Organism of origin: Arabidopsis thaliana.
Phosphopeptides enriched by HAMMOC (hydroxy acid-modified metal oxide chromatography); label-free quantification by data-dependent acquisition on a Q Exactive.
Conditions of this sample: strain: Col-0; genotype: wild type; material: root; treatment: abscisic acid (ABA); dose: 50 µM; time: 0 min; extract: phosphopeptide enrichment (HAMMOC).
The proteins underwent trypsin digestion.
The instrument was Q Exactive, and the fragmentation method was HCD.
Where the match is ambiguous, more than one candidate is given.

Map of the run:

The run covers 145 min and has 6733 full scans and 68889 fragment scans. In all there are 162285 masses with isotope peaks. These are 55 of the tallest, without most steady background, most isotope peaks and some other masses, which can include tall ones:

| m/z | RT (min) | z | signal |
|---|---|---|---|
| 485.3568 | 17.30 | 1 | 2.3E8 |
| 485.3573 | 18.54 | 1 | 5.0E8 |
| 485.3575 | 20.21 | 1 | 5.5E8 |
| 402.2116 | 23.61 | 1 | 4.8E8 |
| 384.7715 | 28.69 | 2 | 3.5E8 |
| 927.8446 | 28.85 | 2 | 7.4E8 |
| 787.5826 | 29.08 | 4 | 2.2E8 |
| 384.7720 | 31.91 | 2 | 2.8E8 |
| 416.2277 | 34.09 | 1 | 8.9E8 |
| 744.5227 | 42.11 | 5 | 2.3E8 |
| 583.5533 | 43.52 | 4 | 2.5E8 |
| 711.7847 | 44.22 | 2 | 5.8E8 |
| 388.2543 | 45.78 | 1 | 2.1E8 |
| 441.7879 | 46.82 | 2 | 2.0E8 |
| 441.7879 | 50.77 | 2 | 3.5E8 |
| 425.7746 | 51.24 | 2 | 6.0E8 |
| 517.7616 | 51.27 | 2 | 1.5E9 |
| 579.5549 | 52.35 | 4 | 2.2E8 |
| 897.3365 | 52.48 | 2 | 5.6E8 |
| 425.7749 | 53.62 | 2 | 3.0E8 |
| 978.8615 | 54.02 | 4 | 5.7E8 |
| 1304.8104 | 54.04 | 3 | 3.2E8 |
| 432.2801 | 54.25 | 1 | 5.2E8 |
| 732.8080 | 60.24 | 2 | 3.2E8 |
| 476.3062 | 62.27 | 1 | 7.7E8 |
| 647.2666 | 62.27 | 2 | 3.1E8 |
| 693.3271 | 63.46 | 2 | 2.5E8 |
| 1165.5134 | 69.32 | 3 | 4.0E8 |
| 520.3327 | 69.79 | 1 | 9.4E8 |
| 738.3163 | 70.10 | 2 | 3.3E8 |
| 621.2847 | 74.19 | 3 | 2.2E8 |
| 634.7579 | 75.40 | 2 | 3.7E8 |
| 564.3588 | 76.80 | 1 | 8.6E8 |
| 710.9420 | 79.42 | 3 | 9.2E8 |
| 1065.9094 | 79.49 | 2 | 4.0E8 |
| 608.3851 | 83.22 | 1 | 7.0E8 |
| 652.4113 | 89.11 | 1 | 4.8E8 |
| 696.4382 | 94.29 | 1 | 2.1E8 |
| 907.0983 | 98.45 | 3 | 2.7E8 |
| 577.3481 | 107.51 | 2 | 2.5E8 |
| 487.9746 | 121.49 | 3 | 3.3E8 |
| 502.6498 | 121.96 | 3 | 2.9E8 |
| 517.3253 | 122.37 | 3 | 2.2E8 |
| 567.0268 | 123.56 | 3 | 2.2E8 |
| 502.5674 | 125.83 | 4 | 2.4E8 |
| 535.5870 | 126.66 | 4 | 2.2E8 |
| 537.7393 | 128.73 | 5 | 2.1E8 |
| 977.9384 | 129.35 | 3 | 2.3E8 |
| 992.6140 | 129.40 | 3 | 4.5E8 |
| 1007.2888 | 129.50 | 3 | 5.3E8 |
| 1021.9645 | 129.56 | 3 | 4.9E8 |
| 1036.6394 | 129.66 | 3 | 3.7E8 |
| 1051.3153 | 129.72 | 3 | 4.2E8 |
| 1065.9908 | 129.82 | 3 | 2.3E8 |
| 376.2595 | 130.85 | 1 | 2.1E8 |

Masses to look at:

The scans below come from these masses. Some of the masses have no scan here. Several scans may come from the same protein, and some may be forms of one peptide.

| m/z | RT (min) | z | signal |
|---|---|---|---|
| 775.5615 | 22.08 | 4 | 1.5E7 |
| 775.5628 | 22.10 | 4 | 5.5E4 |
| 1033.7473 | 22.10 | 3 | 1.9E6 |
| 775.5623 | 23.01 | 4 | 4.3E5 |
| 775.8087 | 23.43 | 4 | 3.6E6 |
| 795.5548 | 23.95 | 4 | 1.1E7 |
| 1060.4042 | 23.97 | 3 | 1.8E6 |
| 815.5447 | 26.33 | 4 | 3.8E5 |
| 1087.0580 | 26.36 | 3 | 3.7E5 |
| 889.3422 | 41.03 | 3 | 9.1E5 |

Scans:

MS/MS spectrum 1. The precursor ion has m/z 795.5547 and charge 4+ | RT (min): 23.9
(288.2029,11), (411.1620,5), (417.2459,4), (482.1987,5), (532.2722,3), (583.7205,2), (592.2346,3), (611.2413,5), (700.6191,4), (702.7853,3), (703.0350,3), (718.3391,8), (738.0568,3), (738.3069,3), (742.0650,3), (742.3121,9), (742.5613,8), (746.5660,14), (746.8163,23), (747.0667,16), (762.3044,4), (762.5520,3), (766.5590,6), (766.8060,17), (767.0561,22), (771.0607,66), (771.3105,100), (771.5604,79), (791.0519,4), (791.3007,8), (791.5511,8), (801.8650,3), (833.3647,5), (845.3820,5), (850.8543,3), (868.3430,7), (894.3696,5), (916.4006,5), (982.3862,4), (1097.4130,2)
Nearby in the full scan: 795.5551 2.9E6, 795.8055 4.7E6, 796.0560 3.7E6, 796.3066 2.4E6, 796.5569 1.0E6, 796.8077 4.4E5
Candidate sequences:
#1 SGEHAEGEANDS[+79.9663]QSGEKKEDT[+79.9663]DGEDEIR (98%)
Peak assignments:
(288.2029,11) "y2", (411.1620,5) "b4", (417.2459,4) "y3", (482.1987,5) "b5", (532.2722,3) "y4", (583.7205,2) "b12-98(2+)", (592.2346,3) "n/a", (611.2413,5) "b6", (700.6191,4) "n/a", (702.7853,3) "n/a", (703.0350,3) "n/a", (718.3391,8) "y6", (738.0568,3) "n/a", (738.3069,3) "n/a", (742.0650,3) "n/a", (742.3121,9) "n/a", (742.5613,8) "n/a", (746.5660,14) "n/a", (746.8163,23) "n/a", (747.0667,16) "n/a", (762.3044,4) "n/a", (762.5520,3) "n/a", (766.5590,6) "n/a", (766.8060,17) "n/a", (767.0561,22) "n/a", (771.0607,66) "p-98(4+)", (771.3105,100) "p-98(4+) isotope", (771.5604,79) "p-98(4+) 2nd isotope", (791.0519,4) "p-18(4+)", (791.3007,8) "p-17(4+)", (791.5511,8) "p-17(4+) isotope", (801.8650,3) "y14-98(2+)", (833.3647,5) "y7", (845.3820,5) "y15-98(2+)", (850.8543,3) "y14(2+)", (868.3430,7) "b9", (894.3696,5) "y15(2+)", (916.4006,5) "y8-98", (982.3862,4) "b10", (1097.4130,2) "b11"

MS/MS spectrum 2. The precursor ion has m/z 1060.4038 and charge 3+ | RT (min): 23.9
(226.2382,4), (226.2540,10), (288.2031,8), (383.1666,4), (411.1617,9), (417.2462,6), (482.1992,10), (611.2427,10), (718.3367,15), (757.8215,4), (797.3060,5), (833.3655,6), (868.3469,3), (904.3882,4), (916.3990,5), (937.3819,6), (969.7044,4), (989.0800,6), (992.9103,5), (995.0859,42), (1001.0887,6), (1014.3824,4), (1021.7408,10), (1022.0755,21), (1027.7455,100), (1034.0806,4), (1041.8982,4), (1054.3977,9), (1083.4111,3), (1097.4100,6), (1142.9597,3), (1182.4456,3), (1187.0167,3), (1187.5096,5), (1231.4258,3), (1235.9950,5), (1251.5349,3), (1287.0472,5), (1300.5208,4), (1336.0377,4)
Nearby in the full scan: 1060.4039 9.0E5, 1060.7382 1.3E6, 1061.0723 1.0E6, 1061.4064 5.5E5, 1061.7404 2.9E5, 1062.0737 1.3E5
The same neutral mass as scan 1, in a different charge state and at about the same time. Recurring here: scan 1's b5, b6, b9, b11, y2, y3, y6 and y7.
Candidate sequences:
#1 SGEHAEGEANDS[+79.9663]QSGEKKEDT[+79.9663]DGEDEIR (50%)
#2 SGEHAEGEANDSQS[+79.9663]GEKKEDT[+79.9663]DGEDEIR (40%)
Peak assignments (best match):
(226.2382,4) "n/a", (226.2540,10) "n/a", (288.2031,8) "y2", (383.1666,4) "a4", (411.1617,9) "b4", (417.2462,6) "y3", (482.1992,10) "b5", (611.2427,10) "b6", (718.3367,15) "y6", (757.8215,4) "y12(2+)", (797.3060,5) "b8", (833.3655,6) "y7", (868.3469,3) "b9", (904.3882,4) "n/a", (916.3990,5) "y8-98", (937.3819,6) "n/a", (969.7044,4) "n/a", (989.0800,6) "n/a", (992.9103,5) "y17-98(2+)", (995.0859,42) "n/a", (1001.0887,6) "n/a", (1014.3824,4) "y8", (1021.7408,10) "n/a", (1022.0755,21) "n/a", (1027.7455,100) "p-98(3+)", (1034.0806,4) "n/a", (1041.8982,4) "y17(2+)", (1054.3977,9) "p-18(3+)", (1083.4111,3) "b20(2+)", (1097.4100,6) "b11", (1142.9597,3) "y20-98(2+)", (1182.4456,3) "b22-98(2+)", (1187.0167,3) "n/a", (1187.5096,5) "n/a", (1231.4258,3) "b22(2+)", (1235.9950,5) "y22-98(2+)", (1251.5349,3) "n/a", (1287.0472,5) "n/a", (1300.5208,4) "y23-98(2+)", (1336.0377,4) "y24-98(2+)"

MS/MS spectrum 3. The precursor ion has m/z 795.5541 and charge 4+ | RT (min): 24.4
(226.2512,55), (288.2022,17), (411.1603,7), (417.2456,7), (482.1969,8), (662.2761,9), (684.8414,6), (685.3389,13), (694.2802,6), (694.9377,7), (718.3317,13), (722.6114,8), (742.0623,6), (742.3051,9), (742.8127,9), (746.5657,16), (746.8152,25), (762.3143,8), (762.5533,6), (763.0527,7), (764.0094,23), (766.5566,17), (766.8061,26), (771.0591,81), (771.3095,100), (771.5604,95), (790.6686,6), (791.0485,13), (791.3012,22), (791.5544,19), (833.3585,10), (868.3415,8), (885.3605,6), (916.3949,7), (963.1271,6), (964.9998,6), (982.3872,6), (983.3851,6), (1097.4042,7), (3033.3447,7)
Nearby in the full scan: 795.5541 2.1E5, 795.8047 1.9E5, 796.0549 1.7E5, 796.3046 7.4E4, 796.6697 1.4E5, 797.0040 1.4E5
The same precursor as scan 1 and at about the same time. A modification may sit on another residue here, which would move the fragments between the two sites. Recurring here: scan 1's b5, b9, b10, b11, y2, y3, y6 and y7.
Candidate sequences:
#1 SGEHAEGEANDSQS[+79.9663]GEKKEDT[+79.9663]DGEDEIR (80%)
#2 SGEHAEGEANDS[+79.9663]QSGEKKEDT[+79.9663]DGEDEIR (10%)
Peak assignments (best match):
(226.2512,55) "n/a", (288.2022,17) "y2", (411.1603,7) "b4", (417.2456,7) "y3", (482.1969,8) "b5", (662.2761,9) "n/a", (684.8414,6) "n/a", (685.3389,13) "n/a", (694.2802,6) "n/a", (694.9377,7) "y17(3+)", (718.3317,13) "y6", (722.6114,8) "b20(3+)", (742.0623,6) "n/a", (742.3051,9) "n/a", (742.8127,9) "n/a", (746.5657,16) "n/a", (746.8152,25) "n/a", (762.3143,8) "n/a", (762.5533,6) "n/a", (763.0527,7) "n/a", (764.0094,23) "n/a", (766.5566,17) "n/a", (766.8061,26) "n/a", (771.0591,81) "p-98(4+)", (771.3095,100) "p-98(4+) isotope", (771.5604,95) "p-98(4+) 2nd isotope", (790.6686,6) "n/a", (791.0485,13) "p-18(4+)", (791.3012,22) "p-17(4+)", (791.5544,19) "p-17(4+) isotope", (833.3585,10) "y7", (868.3415,8) "b9", (885.3605,6) "y15-98(2+)", (916.3949,7) "y8-98", (963.1271,6) "n/a", (964.9998,6) "n/a", (982.3872,6) "b10", (983.3851,6) "b10 isotope", (1097.4042,7) "b11", (3033.3447,7) "n/a"

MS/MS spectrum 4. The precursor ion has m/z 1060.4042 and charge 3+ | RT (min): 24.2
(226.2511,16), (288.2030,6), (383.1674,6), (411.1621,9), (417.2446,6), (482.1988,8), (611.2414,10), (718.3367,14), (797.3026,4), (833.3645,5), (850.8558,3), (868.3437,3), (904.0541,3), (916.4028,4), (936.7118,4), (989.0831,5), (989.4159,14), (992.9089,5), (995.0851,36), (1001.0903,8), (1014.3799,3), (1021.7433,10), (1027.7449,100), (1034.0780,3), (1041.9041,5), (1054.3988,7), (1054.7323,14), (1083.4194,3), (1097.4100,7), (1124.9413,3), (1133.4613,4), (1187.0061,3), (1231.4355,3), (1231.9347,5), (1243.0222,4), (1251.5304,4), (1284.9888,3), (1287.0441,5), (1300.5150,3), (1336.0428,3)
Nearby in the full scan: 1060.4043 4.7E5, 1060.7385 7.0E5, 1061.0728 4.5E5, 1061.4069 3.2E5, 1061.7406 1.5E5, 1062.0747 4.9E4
Candidate sequences:
#1 SGEHAEGEANDS[+79.9663]QSGEKKEDT[+79.9663]DGEDEIR (45%)
#2 SGEHAEGEANDSQS[+79.9663]GEKKEDT[+79.9663]DGEDEIR (40%)
Peak assignments (best match):
(226.2511,16) "n/a", (288.2030,6) "y2", (383.1674,6) "a4", (411.1621,9) "b4", (417.2446,6) "y3", (482.1988,8) "b5", (611.2414,10) "b6", (718.3367,14) "y6", (797.3026,4) "b8", (833.3645,5) "y7", (850.8558,3) "y14(2+)", (868.3437,3) "b9", (904.0541,3) "n/a", (916.4028,4) "y8-98", (936.7118,4) "n/a", (989.0831,5) "n/a", (989.4159,14) "n/a", (992.9089,5) "y17-98(2+)", (995.0851,36) "n/a", (1001.0903,8) "n/a", (1014.3799,3) "y8", (1021.7433,10) "n/a", (1027.7449,100) "p-98(3+)", (1034.0780,3) "n/a", (1041.9041,5) "y17(2+)", (1054.3988,7) "p-18(3+)", (1054.7323,14) "p-17(3+)", (1083.4194,3) "b20(2+)", (1097.4100,7) "b11", (1124.9413,3) "b21-98(2+)", (1133.4613,4) "n/a", (1187.0061,3) "n/a", (1231.4355,3) "b22(2+)", (1231.9347,5) "b22(2+) isotope", (1243.0222,4) "n/a", (1251.5304,4) "n/a", (1284.9888,3) "y22(2+)", (1287.0441,5) "n/a", (1300.5150,3) "y23-98(2+)", (1336.0428,3) "y24-98(2+)"

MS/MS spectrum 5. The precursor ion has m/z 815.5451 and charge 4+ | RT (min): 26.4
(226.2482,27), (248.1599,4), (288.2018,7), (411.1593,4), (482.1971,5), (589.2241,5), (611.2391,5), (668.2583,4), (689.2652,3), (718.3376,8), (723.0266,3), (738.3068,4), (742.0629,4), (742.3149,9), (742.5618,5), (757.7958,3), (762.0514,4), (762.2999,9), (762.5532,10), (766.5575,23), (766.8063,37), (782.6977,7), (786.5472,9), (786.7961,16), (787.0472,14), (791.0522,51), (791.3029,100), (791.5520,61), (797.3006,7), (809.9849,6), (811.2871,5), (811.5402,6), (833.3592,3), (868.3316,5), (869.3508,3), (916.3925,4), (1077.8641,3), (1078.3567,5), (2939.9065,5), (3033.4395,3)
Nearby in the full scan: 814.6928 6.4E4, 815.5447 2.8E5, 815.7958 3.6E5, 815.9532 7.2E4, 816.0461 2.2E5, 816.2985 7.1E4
Against scan 1, this peptide measures about 79.96 Da heavier. The peaks in common include scan 1's b4, b5, b6, b9, y2, y6 and y7.
Candidate sequences:
#1 SGEHAEGEANDS[+79.9663]QS[+79.9663]GEKKEDT[+79.9663]DGEDEIR (75%)
Peak assignments:
(226.2482,27) "n/a", (248.1599,4) "n/a", (288.2018,7) "y2", (411.1593,4) "b4", (482.1971,5) "b5", (589.2241,5) "n/a", (611.2391,5) "b6", (668.2583,4) "b7", (689.2652,3) "n/a", (718.3376,8) "y6", (723.0266,3) "n/a", (738.3068,4) "n/a", (742.0629,4) "n/a", (742.3149,9) "n/a", (742.5618,5) "n/a", (757.7958,3) "n/a", (762.0514,4) "n/a", (762.2999,9) "n/a", (762.5532,10) "n/a", (766.5575,23) "n/a", (766.8063,37) "n/a", (782.6977,7) "n/a", (786.5472,9) "n/a", (786.7961,16) "n/a", (787.0472,14) "n/a", (791.0522,51) "p-98(4+)", (791.3029,100) "p-98(4+) isotope", (791.5520,61) "p-98(4+) 2nd isotope", (797.3006,7) "b8", (809.9849,6) "n/a", (811.2871,5) "p-17(4+)", (811.5402,6) "p-17(4+) isotope", (833.3592,3) "y7", (868.3316,5) "b9", (869.3508,3) "n/a", (916.3925,4) "y8-98", (1077.8641,3) "n/a", (1078.3567,5) "n/a", (2939.9065,5) "n/a", (3033.4395,3) "n/a"

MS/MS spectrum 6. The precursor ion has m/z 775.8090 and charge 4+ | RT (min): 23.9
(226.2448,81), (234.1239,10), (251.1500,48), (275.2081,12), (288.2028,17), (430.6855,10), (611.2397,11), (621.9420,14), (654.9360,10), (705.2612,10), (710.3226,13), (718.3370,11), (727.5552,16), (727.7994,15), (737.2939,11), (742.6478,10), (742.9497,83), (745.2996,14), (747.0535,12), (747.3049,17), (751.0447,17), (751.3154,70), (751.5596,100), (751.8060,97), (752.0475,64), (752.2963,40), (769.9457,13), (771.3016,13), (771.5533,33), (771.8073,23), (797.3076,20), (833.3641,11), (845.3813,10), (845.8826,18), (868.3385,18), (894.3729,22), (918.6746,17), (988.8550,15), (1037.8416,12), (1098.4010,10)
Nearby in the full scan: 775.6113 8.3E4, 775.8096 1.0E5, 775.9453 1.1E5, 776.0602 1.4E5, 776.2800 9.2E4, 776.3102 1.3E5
Relative to scan 1, the neutral mass is about 78.98 Da lighter. Recurring here: scan 1's b6, b9, y2, y6, y7 and y15(2+).
Candidate sequences:
#1 SGEHAEGEAN[+0.9840]DSQS[+79.9663]GEKKEDTDGEDEIR (70%)
#2 SGEHAEGEANDSQSGEKKEDT[+79.9663]DGEDEIR selected as M+1 (10%)
Peak assignments (best match):
(226.2448,81) "n/a", (234.1239,10) "n/a", (251.1500,48) "n/a", (275.2081,12) "n/a", (288.2028,17) "y2", (430.6855,10) "n/a", (611.2397,11) "b6", (621.9420,14) "n/a", (654.9360,10) "n/a", (705.2612,10) "n/a", (710.3226,13) "n/a", (718.3370,11) "y6", (727.5552,16) "n/a", (727.7994,15) "n/a", (737.2939,11) "n/a", (742.6478,10) "n/a", (742.9497,83) "n/a", (745.2996,14) "n/a", (747.0535,12) "n/a", (747.3049,17) "n/a", (751.0447,17) "n/a", (751.3154,70) "p-98(4+)", (751.5596,100) "p-98(4+) isotope", (751.8060,97) "p-98(4+) 2nd isotope", (752.0475,64) "n/a", (752.2963,40) "n/a", (769.9457,13) "n/a", (771.3016,13) "p-18(4+)", (771.5533,33) "p-17(4+)", (771.8073,23) "p-17(4+) isotope", (797.3076,20) "b8", (833.3641,11) "y7", (845.3813,10) "y15-98(2+)", (845.8826,18) "y15-98(2+) isotope", (868.3385,18) "b9", (894.3729,22) "y15(2+)", (918.6746,17) "n/a", (988.8550,15) "n/a", (1037.8416,12) "n/a", (1098.4010,10) "b11"

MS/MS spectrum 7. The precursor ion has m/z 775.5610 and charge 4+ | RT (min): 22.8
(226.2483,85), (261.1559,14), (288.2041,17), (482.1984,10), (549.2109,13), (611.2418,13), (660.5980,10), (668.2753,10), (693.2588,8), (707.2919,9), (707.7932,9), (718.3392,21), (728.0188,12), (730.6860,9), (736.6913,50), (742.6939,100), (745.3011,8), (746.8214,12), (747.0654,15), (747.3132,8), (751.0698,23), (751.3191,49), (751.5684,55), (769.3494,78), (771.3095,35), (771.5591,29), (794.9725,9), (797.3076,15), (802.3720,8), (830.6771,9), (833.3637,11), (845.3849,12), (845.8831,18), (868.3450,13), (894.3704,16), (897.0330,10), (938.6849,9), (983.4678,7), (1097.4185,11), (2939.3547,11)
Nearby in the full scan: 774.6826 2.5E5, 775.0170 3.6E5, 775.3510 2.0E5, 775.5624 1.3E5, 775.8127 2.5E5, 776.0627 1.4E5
Compared with scan 1, this peptide measures about 79.97 Da lighter. The peaks in common include that scan's b5, b6, b9, b11, y2, y6, y7 and y15(2+).
Candidate sequences:
#1 SGEHAEGEANDSQSGEKKEDT[+79.9663]DGEDEIR (65%)
#2 SGEHAEGEANDSQS[+79.9663]GEKKEDTDGEDEIR (25%)
Peak assignments (best match):
(226.2483,85) "n/a", (261.1559,14) "n/a", (288.2041,17) "y2", (482.1984,10) "b5", (549.2109,13) "b11(2+)", (611.2418,13) "b6", (660.5980,10) "n/a", (668.2753,10) "n/a", (693.2588,8) "n/a", (707.2919,9) "y25(4+)", (707.7932,9) "n/a", (718.3392,21) "y6", (728.0188,12) "n/a", (730.6860,9) "n/a", (736.6913,50) "n/a", (742.6939,100) "n/a", (745.3011,8) "n/a", (746.8214,12) "n/a", (747.0654,15) "n/a", (747.3132,8) "n/a", (751.0698,23) "p-98(4+)", (751.3191,49) "p-98(4+) isotope", (751.5684,55) "p-98(4+) 2nd isotope", (769.3494,78) "n/a", (771.3095,35) "p-17(4+)", (771.5591,29) "p-17(4+) isotope", (794.9725,9) "n/a", (797.3076,15) "b8", (802.3720,8) "n/a", (830.6771,9) "n/a", (833.3637,11) "y7", (845.3849,12) "y15-98(2+)", (845.8831,18) "y15-98(2+) isotope", (868.3450,13) "b9", (894.3704,16) "y15(2+)", (897.0330,10) "y24(3+)", (938.6849,9) "n/a", (983.4678,7) "n/a", (1097.4185,11) "b11", (2939.3547,11) "n/a"

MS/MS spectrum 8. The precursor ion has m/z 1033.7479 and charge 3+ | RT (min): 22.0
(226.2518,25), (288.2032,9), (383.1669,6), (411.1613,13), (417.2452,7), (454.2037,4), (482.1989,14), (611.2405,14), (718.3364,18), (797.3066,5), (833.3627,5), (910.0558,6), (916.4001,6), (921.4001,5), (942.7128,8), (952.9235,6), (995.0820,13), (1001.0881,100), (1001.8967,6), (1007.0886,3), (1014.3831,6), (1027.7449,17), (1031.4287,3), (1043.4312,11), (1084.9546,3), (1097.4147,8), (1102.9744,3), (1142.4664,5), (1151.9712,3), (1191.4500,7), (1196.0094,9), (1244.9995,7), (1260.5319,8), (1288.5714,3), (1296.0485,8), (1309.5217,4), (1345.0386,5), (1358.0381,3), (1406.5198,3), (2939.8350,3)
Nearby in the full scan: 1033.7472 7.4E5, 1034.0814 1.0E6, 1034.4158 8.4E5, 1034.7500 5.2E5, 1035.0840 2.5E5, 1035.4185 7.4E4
Compared with scan 1, the neutral mass is about 79.97 Da lighter. Recurring here: scan 1's b4, b5, b6, b11, y2, y3, y6 and y7.
Candidate sequences:
#1 SGEHAEGEANDSQSGEKKEDT[+79.9663]DGEDEIR (90%)
Peak assignments:
(226.2518,25) "n/a", (288.2032,9) "y2", (383.1669,6) "a4", (411.1613,13) "b4", (417.2452,7) "y3", (454.2037,4) "a5", (482.1989,14) "b5", (611.2405,14) "b6", (718.3364,18) "y6", (797.3066,5) "b8", (833.3627,5) "y7", (910.0558,6) "n/a", (916.4001,6) "y8-98", (921.4001,5) "b18(2+)", (942.7128,8) "y25(3+)", (952.9235,6) "y17-98(2+)", (995.0820,13) "n/a", (1001.0881,100) "p-98(3+)", (1001.8967,6) "n/a", (1007.0886,3) "n/a", (1014.3831,6) "y8", (1027.7449,17) "p-18(3+)", (1031.4287,3) "y9-98", (1043.4312,11) "b20(2+)", (1084.9546,3) "b21-98(2+)", (1097.4147,8) "b11", (1102.9744,3) "y20-98(2+)", (1142.4664,5) "b22-98(2+)", (1151.9712,3) "y20(2+)", (1191.4500,7) "b22(2+)", (1196.0094,9) "y22-98(2+)", (1244.9995,7) "y22(2+)", (1260.5319,8) "y23-98(2+)", (1288.5714,3) "y11-98", (1296.0485,8) "y24-98(2+)", (1309.5217,4) "y23(2+)", (1345.0386,5) "y24(2+)", (1358.0381,3) "n/a", (1406.5198,3) "b26(2+)", (2939.8350,3) "n/a"

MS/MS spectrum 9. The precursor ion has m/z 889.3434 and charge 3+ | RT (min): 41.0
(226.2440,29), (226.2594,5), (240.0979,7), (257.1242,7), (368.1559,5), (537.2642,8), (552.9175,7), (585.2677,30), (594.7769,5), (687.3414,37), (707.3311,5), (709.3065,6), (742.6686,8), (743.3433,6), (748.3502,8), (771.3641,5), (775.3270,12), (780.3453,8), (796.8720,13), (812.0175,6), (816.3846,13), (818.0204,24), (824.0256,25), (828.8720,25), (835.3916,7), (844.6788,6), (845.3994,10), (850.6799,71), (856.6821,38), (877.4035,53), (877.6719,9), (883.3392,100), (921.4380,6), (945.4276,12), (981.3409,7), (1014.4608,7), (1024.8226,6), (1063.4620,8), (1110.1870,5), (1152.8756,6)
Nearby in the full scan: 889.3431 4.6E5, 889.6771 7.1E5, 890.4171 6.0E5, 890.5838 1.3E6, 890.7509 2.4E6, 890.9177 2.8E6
Candidate sequences:
#1 EDT[+79.9663]DGEDEIRS[+79.9663]ADKEEPESQAR (90%)
Peak assignments:
(226.2440,29) "n/a", (226.2594,5) "n/a", (240.0979,7) "n/a", (257.1242,7) "n/a", (368.1559,5) "n/a", (537.2642,8) "y9(2+)", (552.9175,7) "n/a", (585.2677,30) "n/a", (594.7769,5) "y10(2+)", (687.3414,37) "y6", (707.3311,5) "n/a", (709.3065,6) "n/a", (742.6686,8) "n/a", (743.3433,6) "n/a", (748.3502,8) "n/a", (771.3641,5) "n/a", (775.3270,12) "n/a", (780.3453,8) "n/a", (796.8720,13) "n/a", (812.0175,6) "n/a", (816.3846,13) "y7", (818.0204,24) "n/a", (824.0256,25) "n/a", (828.8720,25) "n/a", (835.3916,7) "n/a", (844.6788,6) "n/a", (845.3994,10) "n/a", (850.6799,71) "n/a", (856.6821,38) "p-98(3+)", (877.4035,53) "n/a", (877.6719,9) "n/a", (883.3392,100) "p-18(3+)", (921.4380,6) "y16-98(2+)", (945.4276,12) "y8", (981.3409,7) "b16-18(2+)", (1014.4608,7) "y18-98(2+)", (1024.8226,6) "n/a", (1063.4620,8) "y18(2+)", (1110.1870,5) "n/a", (1152.8756,6) "n/a"

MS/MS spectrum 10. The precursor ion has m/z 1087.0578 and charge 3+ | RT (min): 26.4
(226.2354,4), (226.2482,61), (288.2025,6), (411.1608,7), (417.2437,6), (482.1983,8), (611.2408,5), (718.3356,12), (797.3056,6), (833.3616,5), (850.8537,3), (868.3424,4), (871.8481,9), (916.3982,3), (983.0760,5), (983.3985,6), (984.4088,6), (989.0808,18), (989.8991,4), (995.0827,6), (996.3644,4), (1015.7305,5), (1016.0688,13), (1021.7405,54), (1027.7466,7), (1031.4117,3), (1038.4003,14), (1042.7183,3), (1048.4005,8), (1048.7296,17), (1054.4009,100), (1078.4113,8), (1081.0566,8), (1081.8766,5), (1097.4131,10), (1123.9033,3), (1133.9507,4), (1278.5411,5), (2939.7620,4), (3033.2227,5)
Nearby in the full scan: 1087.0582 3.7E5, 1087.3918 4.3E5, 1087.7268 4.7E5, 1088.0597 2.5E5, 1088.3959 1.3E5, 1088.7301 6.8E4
Relative to scan 1, the neutral mass is about 79.96 Da heavier. Shared peaks include scan 1's b6, b9, b11, y2, y3, y6, y7 and y14(2+).
Candidate sequences:
#1 SGEHAEGEANDS[+79.9663]QS[+79.9663]GEKKEDT[+79.9663]DGEDEIR (85%)
Peak assignments:
(226.2354,4) "n/a", (226.2482,61) "n/a", (288.2025,6) "y2", (411.1608,7) "b4", (417.2437,6) "y3", (482.1983,8) "b5", (611.2408,5) "b6", (718.3356,12) "y6", (797.3056,6) "b8", (833.3616,5) "y7", (850.8537,3) "y14(2+)", (868.3424,4) "b9", (871.8481,9) "n/a", (916.3982,3) "y8-98", (983.0760,5) "n/a", (983.3985,6) "n/a", (984.4088,6) "n/a", (989.0808,18) "n/a", (989.8991,4) "n/a", (995.0827,6) "n/a", (996.3644,4) "y8-18", (1015.7305,5) "n/a", (1016.0688,13) "n/a", (1021.7405,54) "n/a", (1027.7466,7) "n/a", (1031.4117,3) "n/a", (1038.4003,14) "n/a", (1042.7183,3) "n/a", (1048.4005,8) "n/a", (1048.7296,17) "n/a", (1054.4009,100) "p-98(3+)", (1078.4113,8) "n/a", (1081.0566,8) "p-18(3+)", (1081.8766,5) "y17(2+)", (1097.4131,10) "b11", (1123.9033,3) "n/a", (1133.9507,4) "n/a", (1278.5411,5) "n/a", (2939.7620,4) "n/a", (3033.2227,5) "n/a"

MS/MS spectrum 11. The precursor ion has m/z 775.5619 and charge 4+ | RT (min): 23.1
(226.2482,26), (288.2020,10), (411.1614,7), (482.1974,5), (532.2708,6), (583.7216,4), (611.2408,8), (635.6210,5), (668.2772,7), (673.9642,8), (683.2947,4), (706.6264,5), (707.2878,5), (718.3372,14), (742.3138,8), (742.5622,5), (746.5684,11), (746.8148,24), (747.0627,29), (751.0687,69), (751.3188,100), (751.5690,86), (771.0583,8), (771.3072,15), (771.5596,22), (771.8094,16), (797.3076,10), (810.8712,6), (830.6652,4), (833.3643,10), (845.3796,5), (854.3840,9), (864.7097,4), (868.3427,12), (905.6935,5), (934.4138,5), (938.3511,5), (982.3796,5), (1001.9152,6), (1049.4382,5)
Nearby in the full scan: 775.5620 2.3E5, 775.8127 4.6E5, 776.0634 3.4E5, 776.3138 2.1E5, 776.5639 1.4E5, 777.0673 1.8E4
Same neutral mass as scan 8, in a different charge state. A modification may sit on another residue here, which would move the fragments between the two sites. The peaks in common include that scan's b4, b5, b6, b8, y2, y6 and y7.
Candidate sequences:
#1 SGEHAEGEANDS[+79.9663]QSGEKKEDTDGEDEIR (75%)
#2 SGEHAEGEANDSQS[+79.9663]GEKKEDTDGEDEIR (25%)
Peak assignments (best match):
(226.2482,26) "n/a", (288.2020,10) "y2", (411.1614,7) "b4", (482.1974,5) "b5", (532.2708,6) "y4", (583.7216,4) "b12-98(2+)", (611.2408,8) "b6", (635.6210,5) "n/a", (668.2772,7) "y17(3+)", (673.9642,8) "n/a", (683.2947,4) "n/a", (706.6264,5) "y18(3+)", (707.2878,5) "y25(4+)", (718.3372,14) "y6", (742.3138,8) "n/a", (742.5622,5) "n/a", (746.5684,11) "n/a", (746.8148,24) "n/a", (747.0627,29) "n/a", (751.0687,69) "p-98(4+)", (751.3188,100) "p-98(4+) isotope", (751.5690,86) "p-98(4+) 2nd isotope", (771.0583,8) "p-18(4+)", (771.3072,15) "p-17(4+)", (771.5596,22) "p-17(4+) isotope", (771.8094,16) "p-17(4+) 2nd isotope", (797.3076,10) "b8", (810.8712,6) "y14(2+)", (830.6652,4) "n/a", (833.3643,10) "y7", (845.3796,5) "y15-18(2+)", (854.3840,9) "y15(2+)", (864.7097,4) "n/a", (868.3427,12) "b9", (905.6935,5) "n/a", (934.4138,5) "y8", (938.3511,5) "n/a", (982.3796,5) "b10", (1001.9152,6) "y17(2+)", (1049.4382,5) "y9"

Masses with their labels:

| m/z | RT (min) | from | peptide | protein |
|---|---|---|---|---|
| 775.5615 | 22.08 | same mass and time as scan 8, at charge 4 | SGEHAEGEANDSQSGEKKEDT[+79.9663]DGEDEIR | At5g45510 |
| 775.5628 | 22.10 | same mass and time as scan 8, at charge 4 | SGEHAEGEANDSQSGEKKEDT[+79.9663]DGEDEIR | At5g45510 |
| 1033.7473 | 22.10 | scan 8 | SGEHAEGEANDSQSGEKKEDT[+79.9663]DGEDEIR | At5g45510 |
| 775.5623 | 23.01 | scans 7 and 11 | SGEHAEGEANDS[+79.9663]QSGEKKEDTDGEDEIR (site uncertain) | At5g45510 |
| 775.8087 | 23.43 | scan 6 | SGEHAEGEAN[+0.9840]DSQS[+79.9663]GEKKEDTDGEDEIR (uncertain) | At5g45510, if the peptide is right |
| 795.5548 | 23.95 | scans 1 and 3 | SGEHAEGEANDS[+79.9663]QSGEKKEDT[+79.9663]DGEDEIR | At5g45510 |
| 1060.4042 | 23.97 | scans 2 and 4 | SGEHAEGEANDS[+79.9663]QSGEKKEDT[+79.9663]DGEDEIR (site uncertain) | At5g45510 |
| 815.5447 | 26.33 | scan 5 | SGEHAEGEANDS[+79.9663]QS[+79.9663]GEKKEDT[+79.9663]DGEDEIR (uncertain) | At5g45510, if the peptide is right |
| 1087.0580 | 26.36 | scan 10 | SGEHAEGEANDS[+79.9663]QS[+79.9663]GEKKEDT[+79.9663]DGEDEIR | At5g45510 |
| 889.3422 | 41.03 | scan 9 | EDT[+79.9663]DGEDEIRS[+79.9663]ADKEEPESQAR | At5g45510 |

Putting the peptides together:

- Scans 1, 2, 3, 4, 7, 8, 9, 10 and 11: 2 peptides of Probable disease resistance protein At5g45510 (At5g45510, Q8VZC7). These scans cover residues 273-312 of its 1222 residues. Scans 5 and 6 may belong here too.